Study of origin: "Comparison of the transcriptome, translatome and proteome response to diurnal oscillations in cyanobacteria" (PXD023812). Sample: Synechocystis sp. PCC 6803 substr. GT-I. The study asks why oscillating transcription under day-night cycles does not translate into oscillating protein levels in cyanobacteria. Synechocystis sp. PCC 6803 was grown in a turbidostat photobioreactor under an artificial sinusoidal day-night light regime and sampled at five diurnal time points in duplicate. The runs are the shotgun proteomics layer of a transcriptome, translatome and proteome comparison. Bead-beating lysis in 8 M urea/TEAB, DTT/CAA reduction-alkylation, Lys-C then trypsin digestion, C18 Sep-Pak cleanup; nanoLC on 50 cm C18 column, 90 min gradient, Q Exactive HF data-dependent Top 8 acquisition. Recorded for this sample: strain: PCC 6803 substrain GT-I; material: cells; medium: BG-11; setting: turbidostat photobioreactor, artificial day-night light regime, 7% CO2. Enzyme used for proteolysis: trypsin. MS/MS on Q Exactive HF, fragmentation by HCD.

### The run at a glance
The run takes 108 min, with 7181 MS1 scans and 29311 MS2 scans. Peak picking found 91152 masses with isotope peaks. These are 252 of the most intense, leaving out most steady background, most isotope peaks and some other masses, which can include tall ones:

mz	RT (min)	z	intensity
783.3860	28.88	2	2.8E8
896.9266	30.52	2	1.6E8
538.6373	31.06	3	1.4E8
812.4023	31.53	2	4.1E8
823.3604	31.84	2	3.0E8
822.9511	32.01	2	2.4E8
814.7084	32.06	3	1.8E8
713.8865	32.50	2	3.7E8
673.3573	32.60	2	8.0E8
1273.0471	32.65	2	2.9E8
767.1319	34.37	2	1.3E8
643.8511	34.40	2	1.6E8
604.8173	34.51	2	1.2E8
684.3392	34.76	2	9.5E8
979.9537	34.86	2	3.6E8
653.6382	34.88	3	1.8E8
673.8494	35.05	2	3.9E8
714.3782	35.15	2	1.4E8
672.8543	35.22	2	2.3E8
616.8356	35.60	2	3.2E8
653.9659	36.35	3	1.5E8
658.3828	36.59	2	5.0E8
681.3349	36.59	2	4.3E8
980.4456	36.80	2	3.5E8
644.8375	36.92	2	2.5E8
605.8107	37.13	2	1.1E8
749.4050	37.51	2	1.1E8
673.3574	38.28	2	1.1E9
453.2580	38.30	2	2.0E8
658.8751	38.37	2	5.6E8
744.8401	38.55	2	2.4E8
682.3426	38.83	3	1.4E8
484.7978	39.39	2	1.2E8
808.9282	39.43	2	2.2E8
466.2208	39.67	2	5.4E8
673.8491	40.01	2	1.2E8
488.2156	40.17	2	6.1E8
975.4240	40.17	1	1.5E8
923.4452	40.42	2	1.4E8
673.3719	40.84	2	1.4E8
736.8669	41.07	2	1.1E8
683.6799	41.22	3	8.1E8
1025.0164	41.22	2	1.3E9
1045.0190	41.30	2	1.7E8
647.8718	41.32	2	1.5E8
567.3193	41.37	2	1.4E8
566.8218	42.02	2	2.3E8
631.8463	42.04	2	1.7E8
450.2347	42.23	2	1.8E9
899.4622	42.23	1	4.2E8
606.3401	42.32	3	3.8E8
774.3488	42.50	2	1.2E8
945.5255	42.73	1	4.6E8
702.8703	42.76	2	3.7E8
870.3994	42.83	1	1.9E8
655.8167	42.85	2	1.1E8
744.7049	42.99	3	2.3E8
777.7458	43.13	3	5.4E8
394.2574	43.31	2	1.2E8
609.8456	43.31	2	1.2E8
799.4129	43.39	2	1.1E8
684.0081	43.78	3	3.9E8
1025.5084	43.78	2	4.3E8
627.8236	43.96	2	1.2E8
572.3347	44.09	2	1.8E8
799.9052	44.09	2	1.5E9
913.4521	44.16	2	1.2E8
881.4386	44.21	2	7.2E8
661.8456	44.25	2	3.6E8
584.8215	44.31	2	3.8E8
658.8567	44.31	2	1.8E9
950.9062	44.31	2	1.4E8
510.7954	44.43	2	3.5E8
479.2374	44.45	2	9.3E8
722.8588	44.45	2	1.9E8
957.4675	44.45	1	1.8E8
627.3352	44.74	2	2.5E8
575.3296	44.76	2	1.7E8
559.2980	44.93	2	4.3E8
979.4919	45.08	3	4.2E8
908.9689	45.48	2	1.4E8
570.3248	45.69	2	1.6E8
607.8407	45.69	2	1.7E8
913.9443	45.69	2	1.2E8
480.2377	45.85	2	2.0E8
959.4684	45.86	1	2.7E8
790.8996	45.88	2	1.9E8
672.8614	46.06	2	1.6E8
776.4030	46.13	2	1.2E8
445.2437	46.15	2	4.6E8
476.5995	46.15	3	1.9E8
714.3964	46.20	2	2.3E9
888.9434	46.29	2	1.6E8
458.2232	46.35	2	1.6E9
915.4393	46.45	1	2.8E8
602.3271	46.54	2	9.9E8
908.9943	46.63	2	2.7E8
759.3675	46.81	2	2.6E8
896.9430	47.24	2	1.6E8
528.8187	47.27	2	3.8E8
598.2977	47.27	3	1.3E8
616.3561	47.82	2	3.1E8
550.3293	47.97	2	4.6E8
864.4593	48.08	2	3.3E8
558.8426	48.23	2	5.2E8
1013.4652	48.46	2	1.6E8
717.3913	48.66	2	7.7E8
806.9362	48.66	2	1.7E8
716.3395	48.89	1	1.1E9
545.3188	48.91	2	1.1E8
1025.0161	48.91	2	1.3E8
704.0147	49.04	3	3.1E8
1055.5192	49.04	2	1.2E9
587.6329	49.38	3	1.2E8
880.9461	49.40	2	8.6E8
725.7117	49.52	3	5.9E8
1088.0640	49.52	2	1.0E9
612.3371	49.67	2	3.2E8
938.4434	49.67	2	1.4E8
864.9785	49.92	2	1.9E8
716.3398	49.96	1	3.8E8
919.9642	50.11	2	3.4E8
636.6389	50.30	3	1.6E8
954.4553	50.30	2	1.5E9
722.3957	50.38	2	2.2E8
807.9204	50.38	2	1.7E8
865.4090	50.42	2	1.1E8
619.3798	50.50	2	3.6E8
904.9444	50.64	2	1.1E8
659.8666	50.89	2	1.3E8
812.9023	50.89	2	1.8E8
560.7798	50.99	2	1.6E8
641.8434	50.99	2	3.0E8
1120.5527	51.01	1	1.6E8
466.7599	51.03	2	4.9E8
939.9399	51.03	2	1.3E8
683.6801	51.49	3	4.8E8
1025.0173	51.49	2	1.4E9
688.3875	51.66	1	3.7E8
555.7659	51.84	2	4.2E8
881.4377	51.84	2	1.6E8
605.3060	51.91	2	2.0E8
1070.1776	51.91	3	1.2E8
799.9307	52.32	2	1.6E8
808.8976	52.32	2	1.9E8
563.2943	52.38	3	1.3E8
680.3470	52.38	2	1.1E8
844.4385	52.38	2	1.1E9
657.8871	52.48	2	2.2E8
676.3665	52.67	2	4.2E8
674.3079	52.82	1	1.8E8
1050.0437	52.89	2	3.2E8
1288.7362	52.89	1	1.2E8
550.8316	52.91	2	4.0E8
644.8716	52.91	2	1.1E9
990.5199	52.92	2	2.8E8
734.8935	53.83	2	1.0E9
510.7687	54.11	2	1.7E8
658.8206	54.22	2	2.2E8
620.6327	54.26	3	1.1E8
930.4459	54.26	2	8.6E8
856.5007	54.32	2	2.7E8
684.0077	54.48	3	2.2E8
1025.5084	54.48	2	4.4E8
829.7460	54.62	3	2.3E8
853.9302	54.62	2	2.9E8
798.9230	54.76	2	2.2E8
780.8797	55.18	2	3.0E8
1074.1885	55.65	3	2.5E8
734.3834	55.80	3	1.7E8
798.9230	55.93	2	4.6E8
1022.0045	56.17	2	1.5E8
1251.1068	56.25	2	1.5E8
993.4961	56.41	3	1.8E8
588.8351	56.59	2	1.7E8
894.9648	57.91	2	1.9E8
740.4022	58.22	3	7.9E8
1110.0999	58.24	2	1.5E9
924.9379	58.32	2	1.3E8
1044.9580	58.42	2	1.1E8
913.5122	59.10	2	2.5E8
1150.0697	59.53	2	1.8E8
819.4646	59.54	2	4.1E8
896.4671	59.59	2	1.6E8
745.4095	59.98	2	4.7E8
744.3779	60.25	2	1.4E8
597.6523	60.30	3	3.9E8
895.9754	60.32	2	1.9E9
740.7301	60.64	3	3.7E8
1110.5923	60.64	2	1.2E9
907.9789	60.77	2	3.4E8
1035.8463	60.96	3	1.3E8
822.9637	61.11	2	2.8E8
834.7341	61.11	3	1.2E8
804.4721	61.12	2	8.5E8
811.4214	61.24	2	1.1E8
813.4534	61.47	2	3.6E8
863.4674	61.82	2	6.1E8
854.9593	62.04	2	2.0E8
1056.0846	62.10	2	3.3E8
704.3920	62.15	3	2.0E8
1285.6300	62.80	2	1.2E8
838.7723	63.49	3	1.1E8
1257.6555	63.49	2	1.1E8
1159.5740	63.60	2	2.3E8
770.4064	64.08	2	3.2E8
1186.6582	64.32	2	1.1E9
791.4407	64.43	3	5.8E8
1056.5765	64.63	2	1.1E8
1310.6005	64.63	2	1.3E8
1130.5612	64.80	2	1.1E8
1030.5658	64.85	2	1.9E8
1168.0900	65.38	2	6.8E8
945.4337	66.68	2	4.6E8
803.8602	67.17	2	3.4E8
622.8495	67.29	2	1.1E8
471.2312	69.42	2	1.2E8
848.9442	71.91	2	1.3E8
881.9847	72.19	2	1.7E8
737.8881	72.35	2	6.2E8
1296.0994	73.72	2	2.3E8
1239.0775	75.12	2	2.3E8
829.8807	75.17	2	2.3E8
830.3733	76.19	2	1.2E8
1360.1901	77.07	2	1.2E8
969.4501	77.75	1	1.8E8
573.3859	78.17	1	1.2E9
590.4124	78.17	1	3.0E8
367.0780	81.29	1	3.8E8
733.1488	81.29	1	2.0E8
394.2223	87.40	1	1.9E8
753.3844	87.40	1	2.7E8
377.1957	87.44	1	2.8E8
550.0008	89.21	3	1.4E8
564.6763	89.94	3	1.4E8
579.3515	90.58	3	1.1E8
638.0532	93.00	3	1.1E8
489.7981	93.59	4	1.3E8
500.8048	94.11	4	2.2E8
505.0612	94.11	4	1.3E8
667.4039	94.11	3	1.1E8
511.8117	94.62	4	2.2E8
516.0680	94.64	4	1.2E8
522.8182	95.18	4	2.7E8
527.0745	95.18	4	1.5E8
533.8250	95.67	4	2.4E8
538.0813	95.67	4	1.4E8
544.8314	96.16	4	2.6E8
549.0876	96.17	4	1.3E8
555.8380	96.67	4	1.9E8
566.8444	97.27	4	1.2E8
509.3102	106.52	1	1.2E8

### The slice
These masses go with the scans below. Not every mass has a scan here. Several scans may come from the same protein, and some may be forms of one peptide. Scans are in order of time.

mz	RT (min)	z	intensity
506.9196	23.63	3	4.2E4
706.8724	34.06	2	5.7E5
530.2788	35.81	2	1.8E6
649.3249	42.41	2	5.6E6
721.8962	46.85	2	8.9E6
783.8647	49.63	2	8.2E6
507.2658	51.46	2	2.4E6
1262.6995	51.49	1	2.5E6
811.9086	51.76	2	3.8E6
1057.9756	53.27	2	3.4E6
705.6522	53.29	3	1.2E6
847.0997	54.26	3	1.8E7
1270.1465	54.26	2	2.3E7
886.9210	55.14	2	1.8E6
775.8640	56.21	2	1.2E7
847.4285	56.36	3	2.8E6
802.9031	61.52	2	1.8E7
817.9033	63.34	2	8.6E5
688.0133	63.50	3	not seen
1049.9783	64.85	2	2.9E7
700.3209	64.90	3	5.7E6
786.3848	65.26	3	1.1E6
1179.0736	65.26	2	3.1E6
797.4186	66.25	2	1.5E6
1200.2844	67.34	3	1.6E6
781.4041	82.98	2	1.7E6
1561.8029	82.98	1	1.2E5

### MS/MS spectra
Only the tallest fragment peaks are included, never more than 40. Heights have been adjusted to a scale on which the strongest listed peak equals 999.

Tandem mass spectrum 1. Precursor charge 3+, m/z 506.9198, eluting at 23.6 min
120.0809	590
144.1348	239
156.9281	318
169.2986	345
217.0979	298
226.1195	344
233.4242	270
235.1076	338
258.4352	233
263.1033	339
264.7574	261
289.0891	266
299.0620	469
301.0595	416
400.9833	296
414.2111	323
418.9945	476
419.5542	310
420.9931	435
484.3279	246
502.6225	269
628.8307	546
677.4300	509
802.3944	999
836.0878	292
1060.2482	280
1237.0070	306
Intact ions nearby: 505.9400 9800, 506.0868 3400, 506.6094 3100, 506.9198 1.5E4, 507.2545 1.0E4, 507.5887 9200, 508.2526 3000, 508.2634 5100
Match: FDPQTKPDDTNLK - toss-up, 60%
Matched peaks: 802.3944 -> y_7, 628.8307 -> y_11^2, 419.5542 -> y_11^3, 263.1033 -> b_2, 235.1076 -> a_2, 120.0809 -> immonium F

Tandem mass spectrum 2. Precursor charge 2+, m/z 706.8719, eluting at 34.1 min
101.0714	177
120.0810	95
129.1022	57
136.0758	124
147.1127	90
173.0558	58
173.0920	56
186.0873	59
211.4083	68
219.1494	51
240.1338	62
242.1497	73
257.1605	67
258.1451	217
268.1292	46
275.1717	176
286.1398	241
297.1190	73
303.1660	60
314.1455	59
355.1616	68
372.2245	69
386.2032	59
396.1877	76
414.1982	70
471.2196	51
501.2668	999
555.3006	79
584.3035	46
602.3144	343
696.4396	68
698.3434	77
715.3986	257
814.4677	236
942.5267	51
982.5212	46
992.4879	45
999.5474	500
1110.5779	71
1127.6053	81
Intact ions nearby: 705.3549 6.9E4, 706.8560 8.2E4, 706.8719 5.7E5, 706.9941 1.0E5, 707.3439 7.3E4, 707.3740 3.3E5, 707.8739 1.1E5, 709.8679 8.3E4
Match: DGLQGQVLTPEQK - near certain, 99%
Matched peaks: 147.1127 -> y_1, 275.1717 -> y_2, 501.2668 -> y_4, 602.3144 -> y_5, 715.3986 -> y_6, 814.4677 -> y_7, 942.5267 -> y_8, 999.5474 -> y_9, 1127.6053 -> y_10, 173.0558 -> b_2, 286.1398 -> b_3, 414.1982 -> b_4, 471.2196 -> b_5, 698.3434 -> b_7, 129.1022 -> y_1-H2O, 257.1605 -> y_2-H2O, 386.2032 -> y_3-H2O, 584.3035 -> y_5-H2O, 982.5212 -> y_9-NH3, 1110.5779 -> y_10-NH3, 555.3006 -> y_10-H2O^2, 268.1292 -> b_3-H2O, 396.1877 -> b_4-H2O, 258.1451 -> a_3, 186.0873 -> internal-QG, 242.1497 -> internal-LQ, 314.1455 -> internal-QGQ, 355.1616 -> internal-PEQ, 101.0714 -> immonium Q

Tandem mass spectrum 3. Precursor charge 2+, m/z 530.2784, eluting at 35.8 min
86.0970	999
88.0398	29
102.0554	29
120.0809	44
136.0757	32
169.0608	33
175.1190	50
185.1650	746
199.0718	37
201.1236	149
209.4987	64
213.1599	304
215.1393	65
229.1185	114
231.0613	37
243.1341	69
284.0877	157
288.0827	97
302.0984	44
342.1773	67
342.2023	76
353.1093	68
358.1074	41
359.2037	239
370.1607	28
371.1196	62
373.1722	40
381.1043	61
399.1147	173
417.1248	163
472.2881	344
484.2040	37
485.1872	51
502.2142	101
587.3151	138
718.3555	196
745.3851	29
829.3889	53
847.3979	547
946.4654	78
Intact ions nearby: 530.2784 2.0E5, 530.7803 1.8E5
Match: IVEMDIPSR - near certain, 99%
Matched peaks: 175.1190 -> y_1, 359.2037 -> y_3, 472.2881 -> y_4, 587.3151 -> y_5, 718.3555 -> y_6, 847.3979 -> y_7, 946.4654 -> y_8, 213.1599 -> b_2, 342.2023 -> b_3, 342.1773 -> y_3-NH3, 829.3889 -> y_7-H2O, 185.1650 -> a_2, 201.1236 -> internal-VE-CO, 229.1185 -> internal-VE, 86.0970 -> immonium L/I, 88.0398 -> immonium D, 102.0554 -> immonium E

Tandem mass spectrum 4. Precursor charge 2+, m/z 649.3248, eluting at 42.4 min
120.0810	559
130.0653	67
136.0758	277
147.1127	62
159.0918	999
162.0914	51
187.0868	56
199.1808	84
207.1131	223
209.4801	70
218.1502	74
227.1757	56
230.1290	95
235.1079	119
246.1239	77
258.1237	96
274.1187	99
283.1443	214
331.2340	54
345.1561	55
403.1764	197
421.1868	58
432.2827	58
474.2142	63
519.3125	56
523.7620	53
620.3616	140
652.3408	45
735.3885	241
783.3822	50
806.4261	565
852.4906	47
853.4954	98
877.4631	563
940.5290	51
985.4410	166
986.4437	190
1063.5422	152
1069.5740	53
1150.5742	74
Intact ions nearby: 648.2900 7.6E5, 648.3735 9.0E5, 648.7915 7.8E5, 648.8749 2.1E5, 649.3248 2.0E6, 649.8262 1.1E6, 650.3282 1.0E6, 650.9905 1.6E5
Match: FSWAADTSTLAK - near certain, 99%
Matched peaks: 147.1127 -> y_1, 218.1502 -> y_2, 331.2340 -> y_3, 432.2827 -> y_4, 519.3125 -> y_5, 620.3616 -> y_6, 735.3885 -> y_7, 806.4261 -> y_8, 877.4631 -> y_9, 1063.5422 -> y_10, 1150.5742 -> y_11, 235.1079 -> b_2, 421.1868 -> b_3, 523.7620 -> y_10-NH3^2, 403.1764 -> b_3-H2O, 474.2142 -> b_4-H2O, 207.1131 -> a_2, 230.1290 -> internal-WA-CO, 246.1239 -> internal-SW-CO, 258.1237 -> internal-WA, 274.1187 -> internal-SW, 345.1561 -> internal-SWA, 120.0810 -> immonium F, 159.0918 -> immonium W

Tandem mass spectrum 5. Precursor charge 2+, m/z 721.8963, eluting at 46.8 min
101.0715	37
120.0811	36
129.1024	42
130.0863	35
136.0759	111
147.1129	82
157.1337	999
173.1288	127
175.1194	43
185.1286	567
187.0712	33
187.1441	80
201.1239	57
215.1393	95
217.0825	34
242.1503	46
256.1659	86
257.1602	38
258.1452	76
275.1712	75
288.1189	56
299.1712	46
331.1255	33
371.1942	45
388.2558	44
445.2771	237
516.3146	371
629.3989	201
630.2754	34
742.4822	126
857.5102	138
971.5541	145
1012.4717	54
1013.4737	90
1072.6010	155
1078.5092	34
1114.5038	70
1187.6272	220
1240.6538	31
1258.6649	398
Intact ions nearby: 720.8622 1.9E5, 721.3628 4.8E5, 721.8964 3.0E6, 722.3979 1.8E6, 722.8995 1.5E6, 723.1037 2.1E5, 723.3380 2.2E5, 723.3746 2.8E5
Match: AIADTNDLIAGLQK - near certain, 99%
Matched peaks: 147.1129 -> y_1, 275.1712 -> y_2, 388.2558 -> y_3, 445.2771 -> y_4, 516.3146 -> y_5, 629.3989 -> y_6, 742.4822 -> y_7, 857.5102 -> y_8, 971.5541 -> y_9, 1072.6010 -> y_10, 1187.6272 -> y_11, 1258.6649 -> y_12, 185.1286 -> b_2, 256.1659 -> b_3, 371.1942 -> b_4, 129.1024 -> y_1-H2O, 130.0863 -> y_1-NH3, 257.1602 -> y_2-H2O, 258.1452 -> y_2-NH3, 1240.6538 -> y_12-H2O, 157.1337 -> a_2, 187.0712 -> internal-AD, 217.0825 -> internal-DT, 242.1503 -> internal-LQ, 288.1189 -> internal-ADT, 299.1712 -> internal-GLQ, 331.1255 -> internal-DTN, 101.0715 -> immonium Q

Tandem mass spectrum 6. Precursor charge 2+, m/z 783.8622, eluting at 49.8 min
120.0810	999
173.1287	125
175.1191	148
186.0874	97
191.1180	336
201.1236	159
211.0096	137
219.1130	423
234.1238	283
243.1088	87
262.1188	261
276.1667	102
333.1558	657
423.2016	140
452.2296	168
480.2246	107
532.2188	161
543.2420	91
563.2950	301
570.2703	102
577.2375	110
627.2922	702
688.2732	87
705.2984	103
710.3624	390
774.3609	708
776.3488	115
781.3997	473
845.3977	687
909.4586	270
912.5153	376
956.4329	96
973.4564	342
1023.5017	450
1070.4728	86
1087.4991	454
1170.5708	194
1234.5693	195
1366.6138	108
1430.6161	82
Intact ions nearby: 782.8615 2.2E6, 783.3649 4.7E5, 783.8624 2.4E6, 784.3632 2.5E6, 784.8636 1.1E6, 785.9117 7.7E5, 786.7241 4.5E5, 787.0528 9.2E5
Match: FANFNQAFGFM[+15.9949]TR - near certain, 99%
Matched peaks: 175.1191 -> y_1, 276.1667 -> y_2, 423.2016 -> y_3, 570.2703 -> y_4, 627.2922 -> y_5, 774.3609 -> y_6, 845.3977 -> y_7, 973.4564 -> y_8, 1087.4991 -> y_9, 1234.5693 -> y_10, 219.1130 -> b_2, 333.1558 -> b_3, 480.2246 -> b_4, 563.2950 -> y_5-CH4SO, 710.3624 -> y_6-CH4SO, 781.3997 -> y_7-CH4SO, 909.4586 -> y_8-CH4SO, 956.4329 -> y_8-NH3, 1023.5017 -> y_9-CH4SO, 1070.4728 -> y_9-NH3, 1170.5708 -> y_10-CH4SO, 577.2375 -> b_5-NH3, 705.2984 -> b_6-NH3, 191.1180 -> a_2, 452.2296 -> a_4, 186.0874 -> internal-AN, 234.1238 -> internal-NF-CO, 243.1088 -> internal-NQ, 262.1188 -> internal-NF, 120.0810 -> immonium F

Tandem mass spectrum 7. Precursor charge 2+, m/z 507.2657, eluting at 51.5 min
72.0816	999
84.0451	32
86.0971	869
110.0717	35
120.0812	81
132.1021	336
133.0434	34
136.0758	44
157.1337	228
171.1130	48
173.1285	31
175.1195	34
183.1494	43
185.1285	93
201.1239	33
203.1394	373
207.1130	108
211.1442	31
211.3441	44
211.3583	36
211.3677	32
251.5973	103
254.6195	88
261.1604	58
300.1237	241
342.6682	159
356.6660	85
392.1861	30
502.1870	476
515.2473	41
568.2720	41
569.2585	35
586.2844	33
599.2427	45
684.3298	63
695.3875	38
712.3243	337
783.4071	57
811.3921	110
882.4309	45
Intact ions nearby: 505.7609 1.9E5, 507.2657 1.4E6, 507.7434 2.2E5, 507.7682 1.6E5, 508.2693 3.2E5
Match: HGFC[+57.0215]PLVAL - near certain, 99%
Matched peaks: 132.1021 -> y_1, 203.1394 -> y_2, 502.1870 -> b_4, 251.5973 -> b_4^2, 599.2427 -> b_5, 300.1237 -> b_5^2, 712.3243 -> b_6, 356.6660 -> b_6^2, 811.3921 -> b_7, 882.4309 -> b_8, 185.1285 -> y_2-H2O, 684.3298 -> a_6, 171.1130 -> internal-VA, 183.1494 -> internal-PL-CO, 211.1442 -> internal-PL, 72.0816 -> immonium V, 86.0971 -> immonium L/I, 110.0717 -> immonium H, 120.0812 -> immonium F, 133.0434 -> immonium C(cam)

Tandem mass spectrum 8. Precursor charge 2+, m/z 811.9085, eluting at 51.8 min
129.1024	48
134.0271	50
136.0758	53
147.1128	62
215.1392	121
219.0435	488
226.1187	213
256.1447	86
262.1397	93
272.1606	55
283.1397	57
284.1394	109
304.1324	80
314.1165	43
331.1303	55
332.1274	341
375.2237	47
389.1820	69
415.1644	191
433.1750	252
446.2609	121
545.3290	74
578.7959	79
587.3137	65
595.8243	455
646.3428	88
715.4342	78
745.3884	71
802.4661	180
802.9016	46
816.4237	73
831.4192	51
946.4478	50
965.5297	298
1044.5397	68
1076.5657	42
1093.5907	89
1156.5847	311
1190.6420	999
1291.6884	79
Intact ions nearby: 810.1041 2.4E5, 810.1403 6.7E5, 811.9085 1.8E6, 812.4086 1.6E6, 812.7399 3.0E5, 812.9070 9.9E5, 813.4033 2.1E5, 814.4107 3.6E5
Match: C[+57.0215]GLTPQYSGLVALDK as its M+1 isotope - very likely, 90%
Matched peaks: 147.1128 -> y_1, 262.1397 -> y_2, 375.2237 -> y_3, 446.2609 -> y_4, 545.3290 -> y_5, 715.4342 -> y_7, 802.4661 -> y_8, 965.5297 -> y_9, 1093.5907 -> y_10, 1190.6420 -> y_11, 595.8243 -> y_11^2, 1291.6884 -> y_12, 646.3428 -> y_12^2, 129.1024 -> y_1-H2O, 1076.5657 -> y_10-NH3, 587.3137 -> y_11-NH3^2, 802.9016 -> prec-NH3^2, 215.1392 -> internal-LT, 226.1187 -> internal-PQ, 272.1606 -> internal-GLT, 389.1820 -> internal-PQY, 136.0758 -> immonium Y

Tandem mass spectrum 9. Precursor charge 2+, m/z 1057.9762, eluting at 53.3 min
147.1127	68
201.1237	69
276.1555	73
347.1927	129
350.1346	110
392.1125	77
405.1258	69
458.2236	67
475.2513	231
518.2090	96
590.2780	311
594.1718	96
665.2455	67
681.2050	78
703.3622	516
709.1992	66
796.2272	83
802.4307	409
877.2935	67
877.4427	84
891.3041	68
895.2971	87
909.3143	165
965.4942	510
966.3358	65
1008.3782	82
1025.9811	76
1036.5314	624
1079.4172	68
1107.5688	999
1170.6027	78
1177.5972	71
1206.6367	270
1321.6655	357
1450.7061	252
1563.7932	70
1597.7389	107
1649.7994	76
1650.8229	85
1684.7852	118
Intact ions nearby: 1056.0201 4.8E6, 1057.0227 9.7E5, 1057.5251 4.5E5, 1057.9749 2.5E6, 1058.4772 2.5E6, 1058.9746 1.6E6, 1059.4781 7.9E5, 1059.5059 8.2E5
Match: ISDSDM[+15.9949]EDVAAYVLDQAEK - near certain, 99%
Matched peaks: 147.1127 -> y_1, 276.1555 -> y_2, 347.1927 -> y_3, 475.2513 -> y_4, 590.2780 -> y_5, 703.3622 -> y_6, 802.4307 -> y_7, 965.4942 -> y_8, 1036.5314 -> y_9, 1107.5688 -> y_10, 1206.6367 -> y_11, 1321.6655 -> y_12, 1450.7061 -> y_13, 1597.7389 -> y_14, 201.1237 -> b_2, 518.2090 -> b_5, 665.2455 -> b_6, 909.3143 -> b_8, 1008.3782 -> b_9, 1079.4172 -> b_10, 458.2236 -> y_4-NH3, 891.3041 -> b_8-H2O, 1025.9811 -> prec-CH4SO^2, 392.1125 -> internal-DM[+15.9949]E, 405.1258 -> internal-SDSD

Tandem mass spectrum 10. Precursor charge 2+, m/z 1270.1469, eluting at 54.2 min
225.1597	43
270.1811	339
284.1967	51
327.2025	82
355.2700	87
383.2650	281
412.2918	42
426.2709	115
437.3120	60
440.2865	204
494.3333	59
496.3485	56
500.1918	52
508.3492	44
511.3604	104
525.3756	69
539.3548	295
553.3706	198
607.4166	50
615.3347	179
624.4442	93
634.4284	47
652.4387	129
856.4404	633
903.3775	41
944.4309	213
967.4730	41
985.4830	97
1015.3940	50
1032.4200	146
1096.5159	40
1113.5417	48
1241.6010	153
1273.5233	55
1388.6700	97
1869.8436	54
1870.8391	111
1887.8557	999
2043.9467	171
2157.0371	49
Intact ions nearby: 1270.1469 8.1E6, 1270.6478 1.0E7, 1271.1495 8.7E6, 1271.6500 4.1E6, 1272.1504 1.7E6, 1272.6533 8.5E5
Match: GLVIIGVPC[+57.0215]NQFGAQEPGSPEEIK - very likely, 90%
Matched peaks: 615.3347 -> y_5, 856.4404 -> y_8, 985.4830 -> y_9, 1113.5417 -> y_10, 1241.6010 -> y_12, 1388.6700 -> y_13, 1887.8557 -> y_17, 944.4309 -> y_17^2, 2043.9467 -> y_19, 2157.0371 -> y_20, 270.1811 -> b_3, 383.2650 -> b_4, 496.3485 -> b_5, 553.3706 -> b_6, 652.4387 -> b_7, 967.4730 -> y_9-H2O, 1096.5159 -> y_10-NH3, 1869.8436 -> y_17-H2O, 1870.8391 -> y_17-NH3, 634.4284 -> b_7-H2O, 355.2700 -> a_4, 525.3756 -> a_6, 624.4442 -> a_7, 284.1967 -> internal-IIG, 500.1918 -> internal-PC[+57.0215]NQ

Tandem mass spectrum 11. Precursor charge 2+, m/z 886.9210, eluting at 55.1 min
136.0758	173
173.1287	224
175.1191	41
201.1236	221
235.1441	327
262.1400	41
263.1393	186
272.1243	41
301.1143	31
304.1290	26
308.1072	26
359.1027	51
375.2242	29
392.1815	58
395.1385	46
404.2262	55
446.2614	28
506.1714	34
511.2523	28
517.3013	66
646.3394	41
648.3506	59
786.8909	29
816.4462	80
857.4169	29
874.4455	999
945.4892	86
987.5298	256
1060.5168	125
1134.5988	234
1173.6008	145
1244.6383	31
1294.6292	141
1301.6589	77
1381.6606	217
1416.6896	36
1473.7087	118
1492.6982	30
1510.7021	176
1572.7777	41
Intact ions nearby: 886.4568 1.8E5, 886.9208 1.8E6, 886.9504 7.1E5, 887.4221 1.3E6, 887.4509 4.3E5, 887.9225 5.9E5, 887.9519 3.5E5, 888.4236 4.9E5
Match: YVESC[+57.0215]FLPEMLTQR - near certain, 99%
Matched peaks: 175.1191 -> y_1, 404.2262 -> y_3, 648.3506 -> y_5, 874.4455 -> y_7, 987.5298 -> y_8, 1134.5988 -> y_9, 1294.6292 -> y_10, 1381.6606 -> y_11, 1510.7021 -> y_12, 263.1393 -> b_2, 392.1815 -> b_3, 857.4169 -> y_7-NH3, 1492.6982 -> y_12-H2O, 235.1441 -> a_2, 308.1072 -> internal-C[+57.0215]F, 395.1385 -> internal-SC[+57.0215]F, 136.0758 -> immonium Y

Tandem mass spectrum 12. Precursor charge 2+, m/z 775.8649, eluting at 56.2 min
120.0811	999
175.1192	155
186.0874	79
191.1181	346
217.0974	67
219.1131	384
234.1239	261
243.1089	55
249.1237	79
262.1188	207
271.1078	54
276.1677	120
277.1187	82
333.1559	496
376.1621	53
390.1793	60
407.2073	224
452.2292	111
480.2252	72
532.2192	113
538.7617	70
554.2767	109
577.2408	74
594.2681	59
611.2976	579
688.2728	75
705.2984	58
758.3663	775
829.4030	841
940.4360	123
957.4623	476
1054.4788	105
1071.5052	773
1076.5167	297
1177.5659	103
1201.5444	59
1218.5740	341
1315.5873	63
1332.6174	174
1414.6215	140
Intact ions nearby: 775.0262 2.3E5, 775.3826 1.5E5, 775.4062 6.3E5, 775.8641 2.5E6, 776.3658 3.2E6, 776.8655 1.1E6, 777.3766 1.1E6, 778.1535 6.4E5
Relative to scan 6, this peptide measures about 15.99 Da lighter. Shared peaks include that scan's b_2, b_3, b_4, y_1 and y_2. Shifted by that mass: that scan's y_3 to 407.2073, y_4 to 554.2767, y_5 to 611.2976, y_6 to 758.3663, y_7 to 829.4030.
Match: FANFNQAFGFMTR - near certain, 99%
Matched peaks: 175.1192 -> y_1, 276.1677 -> y_2, 407.2073 -> y_3, 554.2767 -> y_4, 611.2976 -> y_5, 758.3663 -> y_6, 829.4030 -> y_7, 957.4623 -> y_8, 1071.5052 -> y_9, 1218.5740 -> y_10, 1332.6174 -> y_11, 219.1131 -> b_2, 333.1559 -> b_3, 480.2252 -> b_4, 594.2681 -> b_5, 940.4360 -> b_8, 390.1793 -> y_3-NH3, 1054.4788 -> y_9-NH3, 1201.5444 -> y_10-NH3, 1315.5873 -> y_11-NH3, 577.2408 -> b_5-NH3, 705.2984 -> b_6-NH3, 191.1181 -> a_2, 452.2292 -> a_4, 186.0874 -> internal-AN, 234.1239 -> internal-NF-CO, 243.1089 -> internal-NQ, 262.1188 -> internal-NF, 376.1621 -> internal-NFN, 120.0811 -> immonium F

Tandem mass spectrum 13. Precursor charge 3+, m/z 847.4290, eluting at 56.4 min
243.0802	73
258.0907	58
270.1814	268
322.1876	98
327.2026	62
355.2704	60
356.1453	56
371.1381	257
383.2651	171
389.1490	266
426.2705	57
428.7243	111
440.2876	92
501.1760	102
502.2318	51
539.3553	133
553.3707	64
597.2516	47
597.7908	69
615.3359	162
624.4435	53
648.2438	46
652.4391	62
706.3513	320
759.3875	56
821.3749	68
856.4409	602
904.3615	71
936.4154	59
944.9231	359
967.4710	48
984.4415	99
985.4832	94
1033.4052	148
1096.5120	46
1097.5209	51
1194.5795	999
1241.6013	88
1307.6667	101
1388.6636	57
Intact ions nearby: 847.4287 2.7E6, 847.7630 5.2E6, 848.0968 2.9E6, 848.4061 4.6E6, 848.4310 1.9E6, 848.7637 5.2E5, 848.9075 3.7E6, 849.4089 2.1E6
Compared with scan 10, this peptide measures about 0.99 Da heavier. The peaks in common include that scan's b_4, b_6, b_7, y_5, y_8, y_9, y_12 and y_13. Moved by the same mass, divided by the ion's charge: that scan's y_17^2 to 944.9231.
Match: GLVIIGVPC[+57.0215]N[+0.9840]QFGAQEPGSPEEIK - likely, 75%; else GLVIIGVPC[+57.0215]NQ[+0.9840]FGAQEPGSPEEIK - long shot, 15%
Matched peaks (top candidate): 615.3359 -> y_5, 759.3875 -> y_7, 856.4409 -> y_8, 428.7243 -> y_8^2, 985.4832 -> y_9, 1241.6013 -> y_12, 1388.6636 -> y_13, 944.9231 -> y_17^2, 270.1814 -> b_3, 383.2651 -> b_4, 553.3707 -> b_6, 652.4391 -> b_7, 967.4710 -> y_9-H2O, 1096.5120 -> y_10-NH3, 936.4154 -> y_17-NH3^2, 355.2704 -> a_4, 624.4435 -> a_7, 356.1453 -> internal-PEE, 501.1760 -> internal-PC[+57.0215]N[+0.9840]Q, 597.2516 -> internal-PGSPEE, 648.2438 -> internal-PC[+57.0215]N[+0.9840]QF, 1097.5209 -> y_10-NH3 M+1

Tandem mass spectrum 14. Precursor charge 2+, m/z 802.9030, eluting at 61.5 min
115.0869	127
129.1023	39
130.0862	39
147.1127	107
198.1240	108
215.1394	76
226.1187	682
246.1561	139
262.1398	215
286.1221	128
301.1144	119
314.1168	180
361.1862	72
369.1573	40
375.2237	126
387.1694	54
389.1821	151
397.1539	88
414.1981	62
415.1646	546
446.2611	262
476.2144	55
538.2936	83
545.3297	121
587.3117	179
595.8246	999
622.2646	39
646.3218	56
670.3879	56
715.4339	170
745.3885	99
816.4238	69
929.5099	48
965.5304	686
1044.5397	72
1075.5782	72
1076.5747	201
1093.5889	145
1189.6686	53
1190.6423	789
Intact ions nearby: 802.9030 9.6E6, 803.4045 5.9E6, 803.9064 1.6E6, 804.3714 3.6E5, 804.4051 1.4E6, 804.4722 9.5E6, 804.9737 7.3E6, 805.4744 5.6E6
Match: C[+39.9949]GLTPQYSGLVALDK - likely, 70%
Matched peaks: 147.1127 -> y_1, 262.1398 -> y_2, 375.2237 -> y_3, 446.2611 -> y_4, 545.3297 -> y_5, 715.4339 -> y_7, 965.5304 -> y_9, 1093.5889 -> y_10, 1190.6423 -> y_11, 595.8246 -> y_11^2, 314.1168 -> b_3, 415.1646 -> b_4, 129.1023 -> y_1-H2O, 130.0862 -> y_1-NH3, 1075.5782 -> y_10-H2O, 538.2936 -> y_10-H2O^2, 587.3117 -> y_11-NH3^2, 397.1539 -> b_4-H2O, 622.2646 -> b_6-H2O, 286.1221 -> a_3, 387.1694 -> a_4, 198.1240 -> internal-PQ-CO, 215.1394 -> internal-LT, 226.1187 -> internal-PQ, 389.1821 -> internal-PQY, 476.2144 -> internal-PQYS, 646.3218 -> internal-PQYSGL

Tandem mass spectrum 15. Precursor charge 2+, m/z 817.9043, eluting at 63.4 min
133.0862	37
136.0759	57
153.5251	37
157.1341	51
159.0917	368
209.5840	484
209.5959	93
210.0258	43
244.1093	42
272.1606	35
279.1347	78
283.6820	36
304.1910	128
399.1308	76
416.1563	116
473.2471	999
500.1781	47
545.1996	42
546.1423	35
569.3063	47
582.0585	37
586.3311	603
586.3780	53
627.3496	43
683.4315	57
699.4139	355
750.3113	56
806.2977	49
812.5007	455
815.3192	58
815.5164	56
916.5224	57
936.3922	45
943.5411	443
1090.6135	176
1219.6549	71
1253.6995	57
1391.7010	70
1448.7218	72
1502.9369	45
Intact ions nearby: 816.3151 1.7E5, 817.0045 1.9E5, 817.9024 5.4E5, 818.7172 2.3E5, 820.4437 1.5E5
Match: WGGDEFMLILPGSGR - near certain, 99%
Matched peaks: 473.2471 -> y_5, 586.3311 -> y_6, 699.4139 -> y_7, 812.5007 -> y_8, 943.5411 -> y_9, 1090.6135 -> y_10, 1219.6549 -> y_11, 1391.7010 -> y_13, 1448.7218 -> y_14, 244.1093 -> b_2, 416.1563 -> b_4, 545.1996 -> b_5, 936.3922 -> b_8, 569.3063 -> y_6-NH3, 159.0917 -> immonium W

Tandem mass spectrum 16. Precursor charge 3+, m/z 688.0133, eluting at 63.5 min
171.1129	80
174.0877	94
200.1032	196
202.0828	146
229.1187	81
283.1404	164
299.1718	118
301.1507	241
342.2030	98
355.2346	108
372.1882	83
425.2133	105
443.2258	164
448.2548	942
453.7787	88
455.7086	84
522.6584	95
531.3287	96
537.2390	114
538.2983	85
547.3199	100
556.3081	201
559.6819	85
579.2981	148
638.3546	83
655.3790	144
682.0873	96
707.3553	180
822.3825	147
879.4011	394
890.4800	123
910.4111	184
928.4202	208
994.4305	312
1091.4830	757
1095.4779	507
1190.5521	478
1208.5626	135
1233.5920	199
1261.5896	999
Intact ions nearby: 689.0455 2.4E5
Match: NSVAAIVAQITN[+0.9840]GN[+0.9840]GAMPGFK - near certain, 99%
Matched peaks: 448.2548 -> y_4, 579.2981 -> y_5, 707.3553 -> y_7, 822.3825 -> y_8, 879.4011 -> y_9, 994.4305 -> y_10, 1095.4779 -> y_11, 1208.5626 -> y_12, 202.0828 -> b_2, 301.1507 -> b_3, 372.1882 -> b_4, 443.2258 -> b_5, 556.3081 -> b_6, 655.3790 -> b_7, 1190.5521 -> y_12-H2O, 283.1404 -> b_3-H2O, 425.2133 -> b_5-H2O, 538.2983 -> b_6-H2O, 638.3546 -> b_7-NH3, 174.0877 -> a_2, 171.1129 -> internal-VA, 200.1032 -> internal-AQ, 299.1718 -> internal-VAQ, 355.2346 -> internal-VAAI

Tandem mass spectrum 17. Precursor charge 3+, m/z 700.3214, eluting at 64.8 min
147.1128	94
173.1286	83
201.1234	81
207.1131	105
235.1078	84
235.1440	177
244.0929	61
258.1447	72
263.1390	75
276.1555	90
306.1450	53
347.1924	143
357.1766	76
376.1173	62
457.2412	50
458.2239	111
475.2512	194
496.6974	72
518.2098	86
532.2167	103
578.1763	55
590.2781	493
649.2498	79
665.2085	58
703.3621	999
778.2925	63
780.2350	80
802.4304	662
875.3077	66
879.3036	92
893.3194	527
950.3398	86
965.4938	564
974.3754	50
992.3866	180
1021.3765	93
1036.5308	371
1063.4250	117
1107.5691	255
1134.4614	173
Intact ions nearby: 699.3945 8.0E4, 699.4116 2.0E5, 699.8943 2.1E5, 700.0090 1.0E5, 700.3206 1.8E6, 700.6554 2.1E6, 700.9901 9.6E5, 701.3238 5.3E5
Compared with scan 9, the neutral mass is about 16.00 Da lighter. Recurring here: that scan's y_3, y_4, y_5, y_6, y_7, y_8, y_9 and y_10. Shifted by that mass: scan 9's b_6 to 649.2498, b_8 to 893.3194, b_9 to 992.3866, b_10 to 1063.4250.
Match: ISDSDMEDVAAYVLDQAEK - near certain, 99%
Matched peaks: 147.1128 -> y_1, 276.1555 -> y_2, 347.1924 -> y_3, 475.2512 -> y_4, 590.2781 -> y_5, 703.3621 -> y_6, 802.4304 -> y_7, 965.4938 -> y_8, 1036.5308 -> y_9, 1107.5691 -> y_10, 201.1234 -> b_2, 518.2098 -> b_5, 649.2498 -> b_6, 778.2925 -> b_7, 893.3194 -> b_8, 992.3866 -> b_9, 1063.4250 -> b_10, 1134.4614 -> b_11, 258.1447 -> y_2-H2O, 457.2412 -> y_4-H2O, 458.2239 -> y_4-NH3, 875.3077 -> b_8-H2O, 974.3754 -> b_9-H2O, 173.1286 -> a_2, 207.1131 -> internal-AY-CO, 235.1078 -> internal-AY, 235.1440 -> internal-YV-CO, 244.0929 -> internal-DQ, 263.1390 -> internal-YV, 306.1450 -> internal-AAY, 357.1766 -> internal-LDQ, 376.1173 -> internal-DME

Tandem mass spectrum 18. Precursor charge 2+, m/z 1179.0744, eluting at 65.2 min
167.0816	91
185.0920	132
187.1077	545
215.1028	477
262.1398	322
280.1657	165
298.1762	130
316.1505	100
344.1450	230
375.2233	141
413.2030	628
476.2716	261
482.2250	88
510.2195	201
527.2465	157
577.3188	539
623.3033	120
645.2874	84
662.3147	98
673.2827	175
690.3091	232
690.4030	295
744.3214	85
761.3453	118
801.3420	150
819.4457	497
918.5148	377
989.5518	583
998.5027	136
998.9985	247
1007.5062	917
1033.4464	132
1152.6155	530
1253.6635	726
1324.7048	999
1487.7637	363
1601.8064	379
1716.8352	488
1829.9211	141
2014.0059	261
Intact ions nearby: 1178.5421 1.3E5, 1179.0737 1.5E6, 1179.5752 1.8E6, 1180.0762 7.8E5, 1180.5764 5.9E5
Match: DVEPSLDNYATYAVEITTIDK - near certain, 99%
Matched peaks: 262.1398 -> y_2, 375.2233 -> y_3, 476.2716 -> y_4, 577.3188 -> y_5, 690.4030 -> y_6, 819.4457 -> y_7, 918.5148 -> y_8, 989.5518 -> y_9, 1152.6155 -> y_10, 1253.6635 -> y_11, 1324.7048 -> y_12, 1487.7637 -> y_13, 1601.8064 -> y_14, 1716.8352 -> y_15, 1829.9211 -> y_16, 2014.0059 -> y_18, 1007.5062 -> y_18^2, 215.1028 -> b_2, 344.1450 -> b_3, 1033.4464 -> b_9, 998.5027 -> y_18-H2O^2, 998.9985 -> y_18-NH3^2, 510.2195 -> b_5-H2O, 623.3033 -> b_6-H2O, 187.1077 -> a_2, 316.1505 -> a_3, 167.0816 -> internal-PS-H2O, 185.0920 -> internal-PS, 280.1657 -> internal-PSL-H2O, 298.1762 -> internal-PSL, 413.2030 -> internal-VEPS, 527.2465 -> internal-PSLDN, 690.3091 -> internal-PSLDNY

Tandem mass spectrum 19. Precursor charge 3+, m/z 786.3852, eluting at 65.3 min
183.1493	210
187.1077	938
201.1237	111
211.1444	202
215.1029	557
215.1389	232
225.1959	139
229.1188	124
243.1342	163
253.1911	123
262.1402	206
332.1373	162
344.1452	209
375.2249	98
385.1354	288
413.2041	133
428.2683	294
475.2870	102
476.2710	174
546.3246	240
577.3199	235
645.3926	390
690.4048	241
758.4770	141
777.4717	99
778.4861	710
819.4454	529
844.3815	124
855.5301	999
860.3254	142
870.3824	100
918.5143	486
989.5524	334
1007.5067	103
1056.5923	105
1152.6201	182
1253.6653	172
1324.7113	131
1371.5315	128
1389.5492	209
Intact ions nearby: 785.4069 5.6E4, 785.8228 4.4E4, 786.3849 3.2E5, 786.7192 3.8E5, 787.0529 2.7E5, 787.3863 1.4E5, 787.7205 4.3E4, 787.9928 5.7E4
Same neutral mass as scan 18, in a different charge state and at about the same time. The peaks in common include scan 18's y_6, y_7, y_8, y_9, y_10, y_11, y_12 and y_18^2.
Match: DVEPSLDNYATYAVEITTIDK - near certain, 99%
Matched peaks: 262.1402 -> y_2, 375.2249 -> y_3, 476.2710 -> y_4, 577.3199 -> y_5, 690.4048 -> y_6, 819.4454 -> y_7, 918.5143 -> y_8, 989.5524 -> y_9, 1152.6201 -> y_10, 1253.6653 -> y_11, 1324.7113 -> y_12, 1007.5067 -> y_18^2, 215.1029 -> b_2, 344.1452 -> b_3, 870.3824 -> b_8, 187.1077 -> a_2, 201.1237 -> internal-SL, 215.1389 -> internal-IT, 229.1188 -> internal-VE, 243.1342 -> internal-EI, 413.2041 -> internal-VEPS

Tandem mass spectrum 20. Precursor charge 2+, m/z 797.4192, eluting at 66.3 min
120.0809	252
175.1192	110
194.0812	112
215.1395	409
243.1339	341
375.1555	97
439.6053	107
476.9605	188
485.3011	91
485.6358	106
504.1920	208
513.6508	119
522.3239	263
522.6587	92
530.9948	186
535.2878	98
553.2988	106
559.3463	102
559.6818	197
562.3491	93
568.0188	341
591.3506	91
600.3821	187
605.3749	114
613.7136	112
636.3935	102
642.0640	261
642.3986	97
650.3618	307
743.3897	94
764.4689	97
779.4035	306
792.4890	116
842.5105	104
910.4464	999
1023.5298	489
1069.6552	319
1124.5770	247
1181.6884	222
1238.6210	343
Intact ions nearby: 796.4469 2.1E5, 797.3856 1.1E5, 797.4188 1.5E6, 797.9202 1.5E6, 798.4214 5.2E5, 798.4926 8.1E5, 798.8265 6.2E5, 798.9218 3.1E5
Match: ELLNTIMESAGFLR - near certain, 99%
Matched peaks: 175.1192 -> y_1, 650.3618 -> y_6, 779.4035 -> y_7, 910.4464 -> y_8, 1023.5298 -> y_9, 1124.5770 -> y_10, 1238.6210 -> y_11, 243.1339 -> b_2, 553.2988 -> b_5-H2O, 215.1395 -> a_2, 120.0809 -> immonium F

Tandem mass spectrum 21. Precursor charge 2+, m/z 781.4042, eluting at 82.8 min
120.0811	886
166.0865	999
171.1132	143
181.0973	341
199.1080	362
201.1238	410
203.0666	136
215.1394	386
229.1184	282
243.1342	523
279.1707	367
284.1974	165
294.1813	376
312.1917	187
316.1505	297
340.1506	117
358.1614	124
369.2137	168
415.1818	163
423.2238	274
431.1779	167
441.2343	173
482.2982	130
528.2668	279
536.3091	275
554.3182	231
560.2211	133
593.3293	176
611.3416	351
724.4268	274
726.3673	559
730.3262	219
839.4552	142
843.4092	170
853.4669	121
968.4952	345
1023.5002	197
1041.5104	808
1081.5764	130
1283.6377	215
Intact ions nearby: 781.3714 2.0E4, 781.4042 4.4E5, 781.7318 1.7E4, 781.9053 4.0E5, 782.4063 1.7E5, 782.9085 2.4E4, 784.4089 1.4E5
Match: LEPTIGLEDLSDLF - near certain, 99%
Matched peaks: 166.0865 -> y_1, 279.1707 -> y_2, 243.1342 -> b_2, 441.2343 -> b_4, 554.3182 -> b_5, 611.3416 -> b_6, 724.4268 -> b_7, 853.4669 -> b_8, 968.4952 -> b_9, 1081.5764 -> b_10, 1283.6377 -> b_12, 423.2238 -> b_4-H2O, 536.3091 -> b_5-H2O, 593.3293 -> b_6-H2O, 215.1394 -> a_2, 312.1917 -> a_3, 171.1132 -> internal-IG, 181.0973 -> internal-PT-H2O, 199.1080 -> internal-PT, 201.1238 -> internal-LS, 203.0666 -> internal-SD, 229.1184 -> internal-DL, 284.1974 -> internal-IGL, 316.1505 -> internal-DLS, 340.1506 -> internal-LED-H2O, 358.1614 -> internal-LED, 369.2137 -> internal-PTIG, 415.1818 -> internal-GLED, 431.1779 -> internal-DLSD, 482.2982 -> internal-PTIGL, 120.0811 -> immonium F

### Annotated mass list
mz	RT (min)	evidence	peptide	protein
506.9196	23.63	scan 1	FDPQTKPDDTNLK (uncertain)	gpx2, if the peptide is right
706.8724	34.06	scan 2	DGLQGQVLTPEQK	ddpX
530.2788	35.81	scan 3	IVEMDIPSR	sll0209
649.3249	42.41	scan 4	FSWAADTSTLAK	Sll1456 protein (P73445)
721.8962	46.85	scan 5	AIADTNDLIAGLQK	Sll1456 protein (P73445)
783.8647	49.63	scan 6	FANFNQAFGFM[+15.9949]TR	ssl2296
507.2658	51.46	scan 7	HGFC[+57.0215]PLVAL	sll0209
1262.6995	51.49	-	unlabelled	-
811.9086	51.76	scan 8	C[+57.0215]GLTPQYSGLVALDK as its M+1 isotope	gpx2
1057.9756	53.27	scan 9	ISDSDM[+15.9949]EDVAAYVLDQAEK	petJ
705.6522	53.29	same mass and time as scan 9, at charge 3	ISDSDM[+15.9949]EDVAAYVLDQAEK	petJ
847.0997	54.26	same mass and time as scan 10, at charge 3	GLVIIGVPC[+57.0215]NQFGAQEPGSPEEIK	gpx2
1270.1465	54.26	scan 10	GLVIIGVPC[+57.0215]NQFGAQEPGSPEEIK	gpx2
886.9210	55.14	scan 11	YVESC[+57.0215]FLPEMLTQR	sll0209
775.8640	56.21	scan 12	FANFNQAFGFMTR	ssl2296
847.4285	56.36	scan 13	GLVIIGVPC[+57.0215]N[+0.9840]QFGAQEPGSPEEIK (site uncertain)	gpx2
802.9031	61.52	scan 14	C[+39.9949]GLTPQYSGLVALDK (uncertain)	gpx2, if the peptide is right
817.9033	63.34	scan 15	WGGDEFMLILPGSGR	Slr1143 protein (P73272)
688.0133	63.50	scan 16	NSVAAIVAQITN[+0.9840]GN[+0.9840]GAMPGFK	petJ
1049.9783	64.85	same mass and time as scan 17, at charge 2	ISDSDMEDVAAYVLDQAEK	petJ
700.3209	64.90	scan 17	ISDSDMEDVAAYVLDQAEK	petJ
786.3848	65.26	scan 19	DVEPSLDNYATYAVEITTIDK	Sll1456 protein (P73445)
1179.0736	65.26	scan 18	DVEPSLDNYATYAVEITTIDK	Sll1456 protein (P73445)
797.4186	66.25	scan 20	ELLNTIMESAGFLR	ddpX
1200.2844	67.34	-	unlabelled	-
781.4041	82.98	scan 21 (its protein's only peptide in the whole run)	LEPTIGLEDLSDLF	Slr0145 protein (P74444) (rests on one peptide)
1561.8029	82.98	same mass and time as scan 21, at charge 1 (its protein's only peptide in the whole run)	LEPTIGLEDLSDLF	Slr0145 protein (P74444) (rests on one peptide)

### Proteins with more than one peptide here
- Scans 2 and 20: 2 peptides of D-alanyl-D-alanine dipeptidase (ddpX, P74268). These scans cover residues 104-116 and 198-211 of its 247 residues.
- Scans 3, 7 and 11: 3 peptides of Long-chain acyl-[acyl-carrier-protein] reductase (sll0209, Q55687). These scans cover residues 59-72, 281-289 and 332-340 of its 340 residues.
- Scans 4, 5, 18 and 19: 3 peptides of Sll1456 protein (sll1456, P73445). These scans cover residues 25-38 and 191-223 of its 302 residues.
- Scans 8, 10 and 13: 2 peptides of Hydroperoxy fatty acid reductase Gpx2 (gpx2, P73824). These scans cover residues 34-48 and 54-77 of its 154 residues. Scans 1 and 14 may belong here too.
- Scans 9, 16 and 17: 2 peptides of Cytochrome c6 (petJ, P46445). These scans cover residues 77-97 and 100-118 of its 120 residues.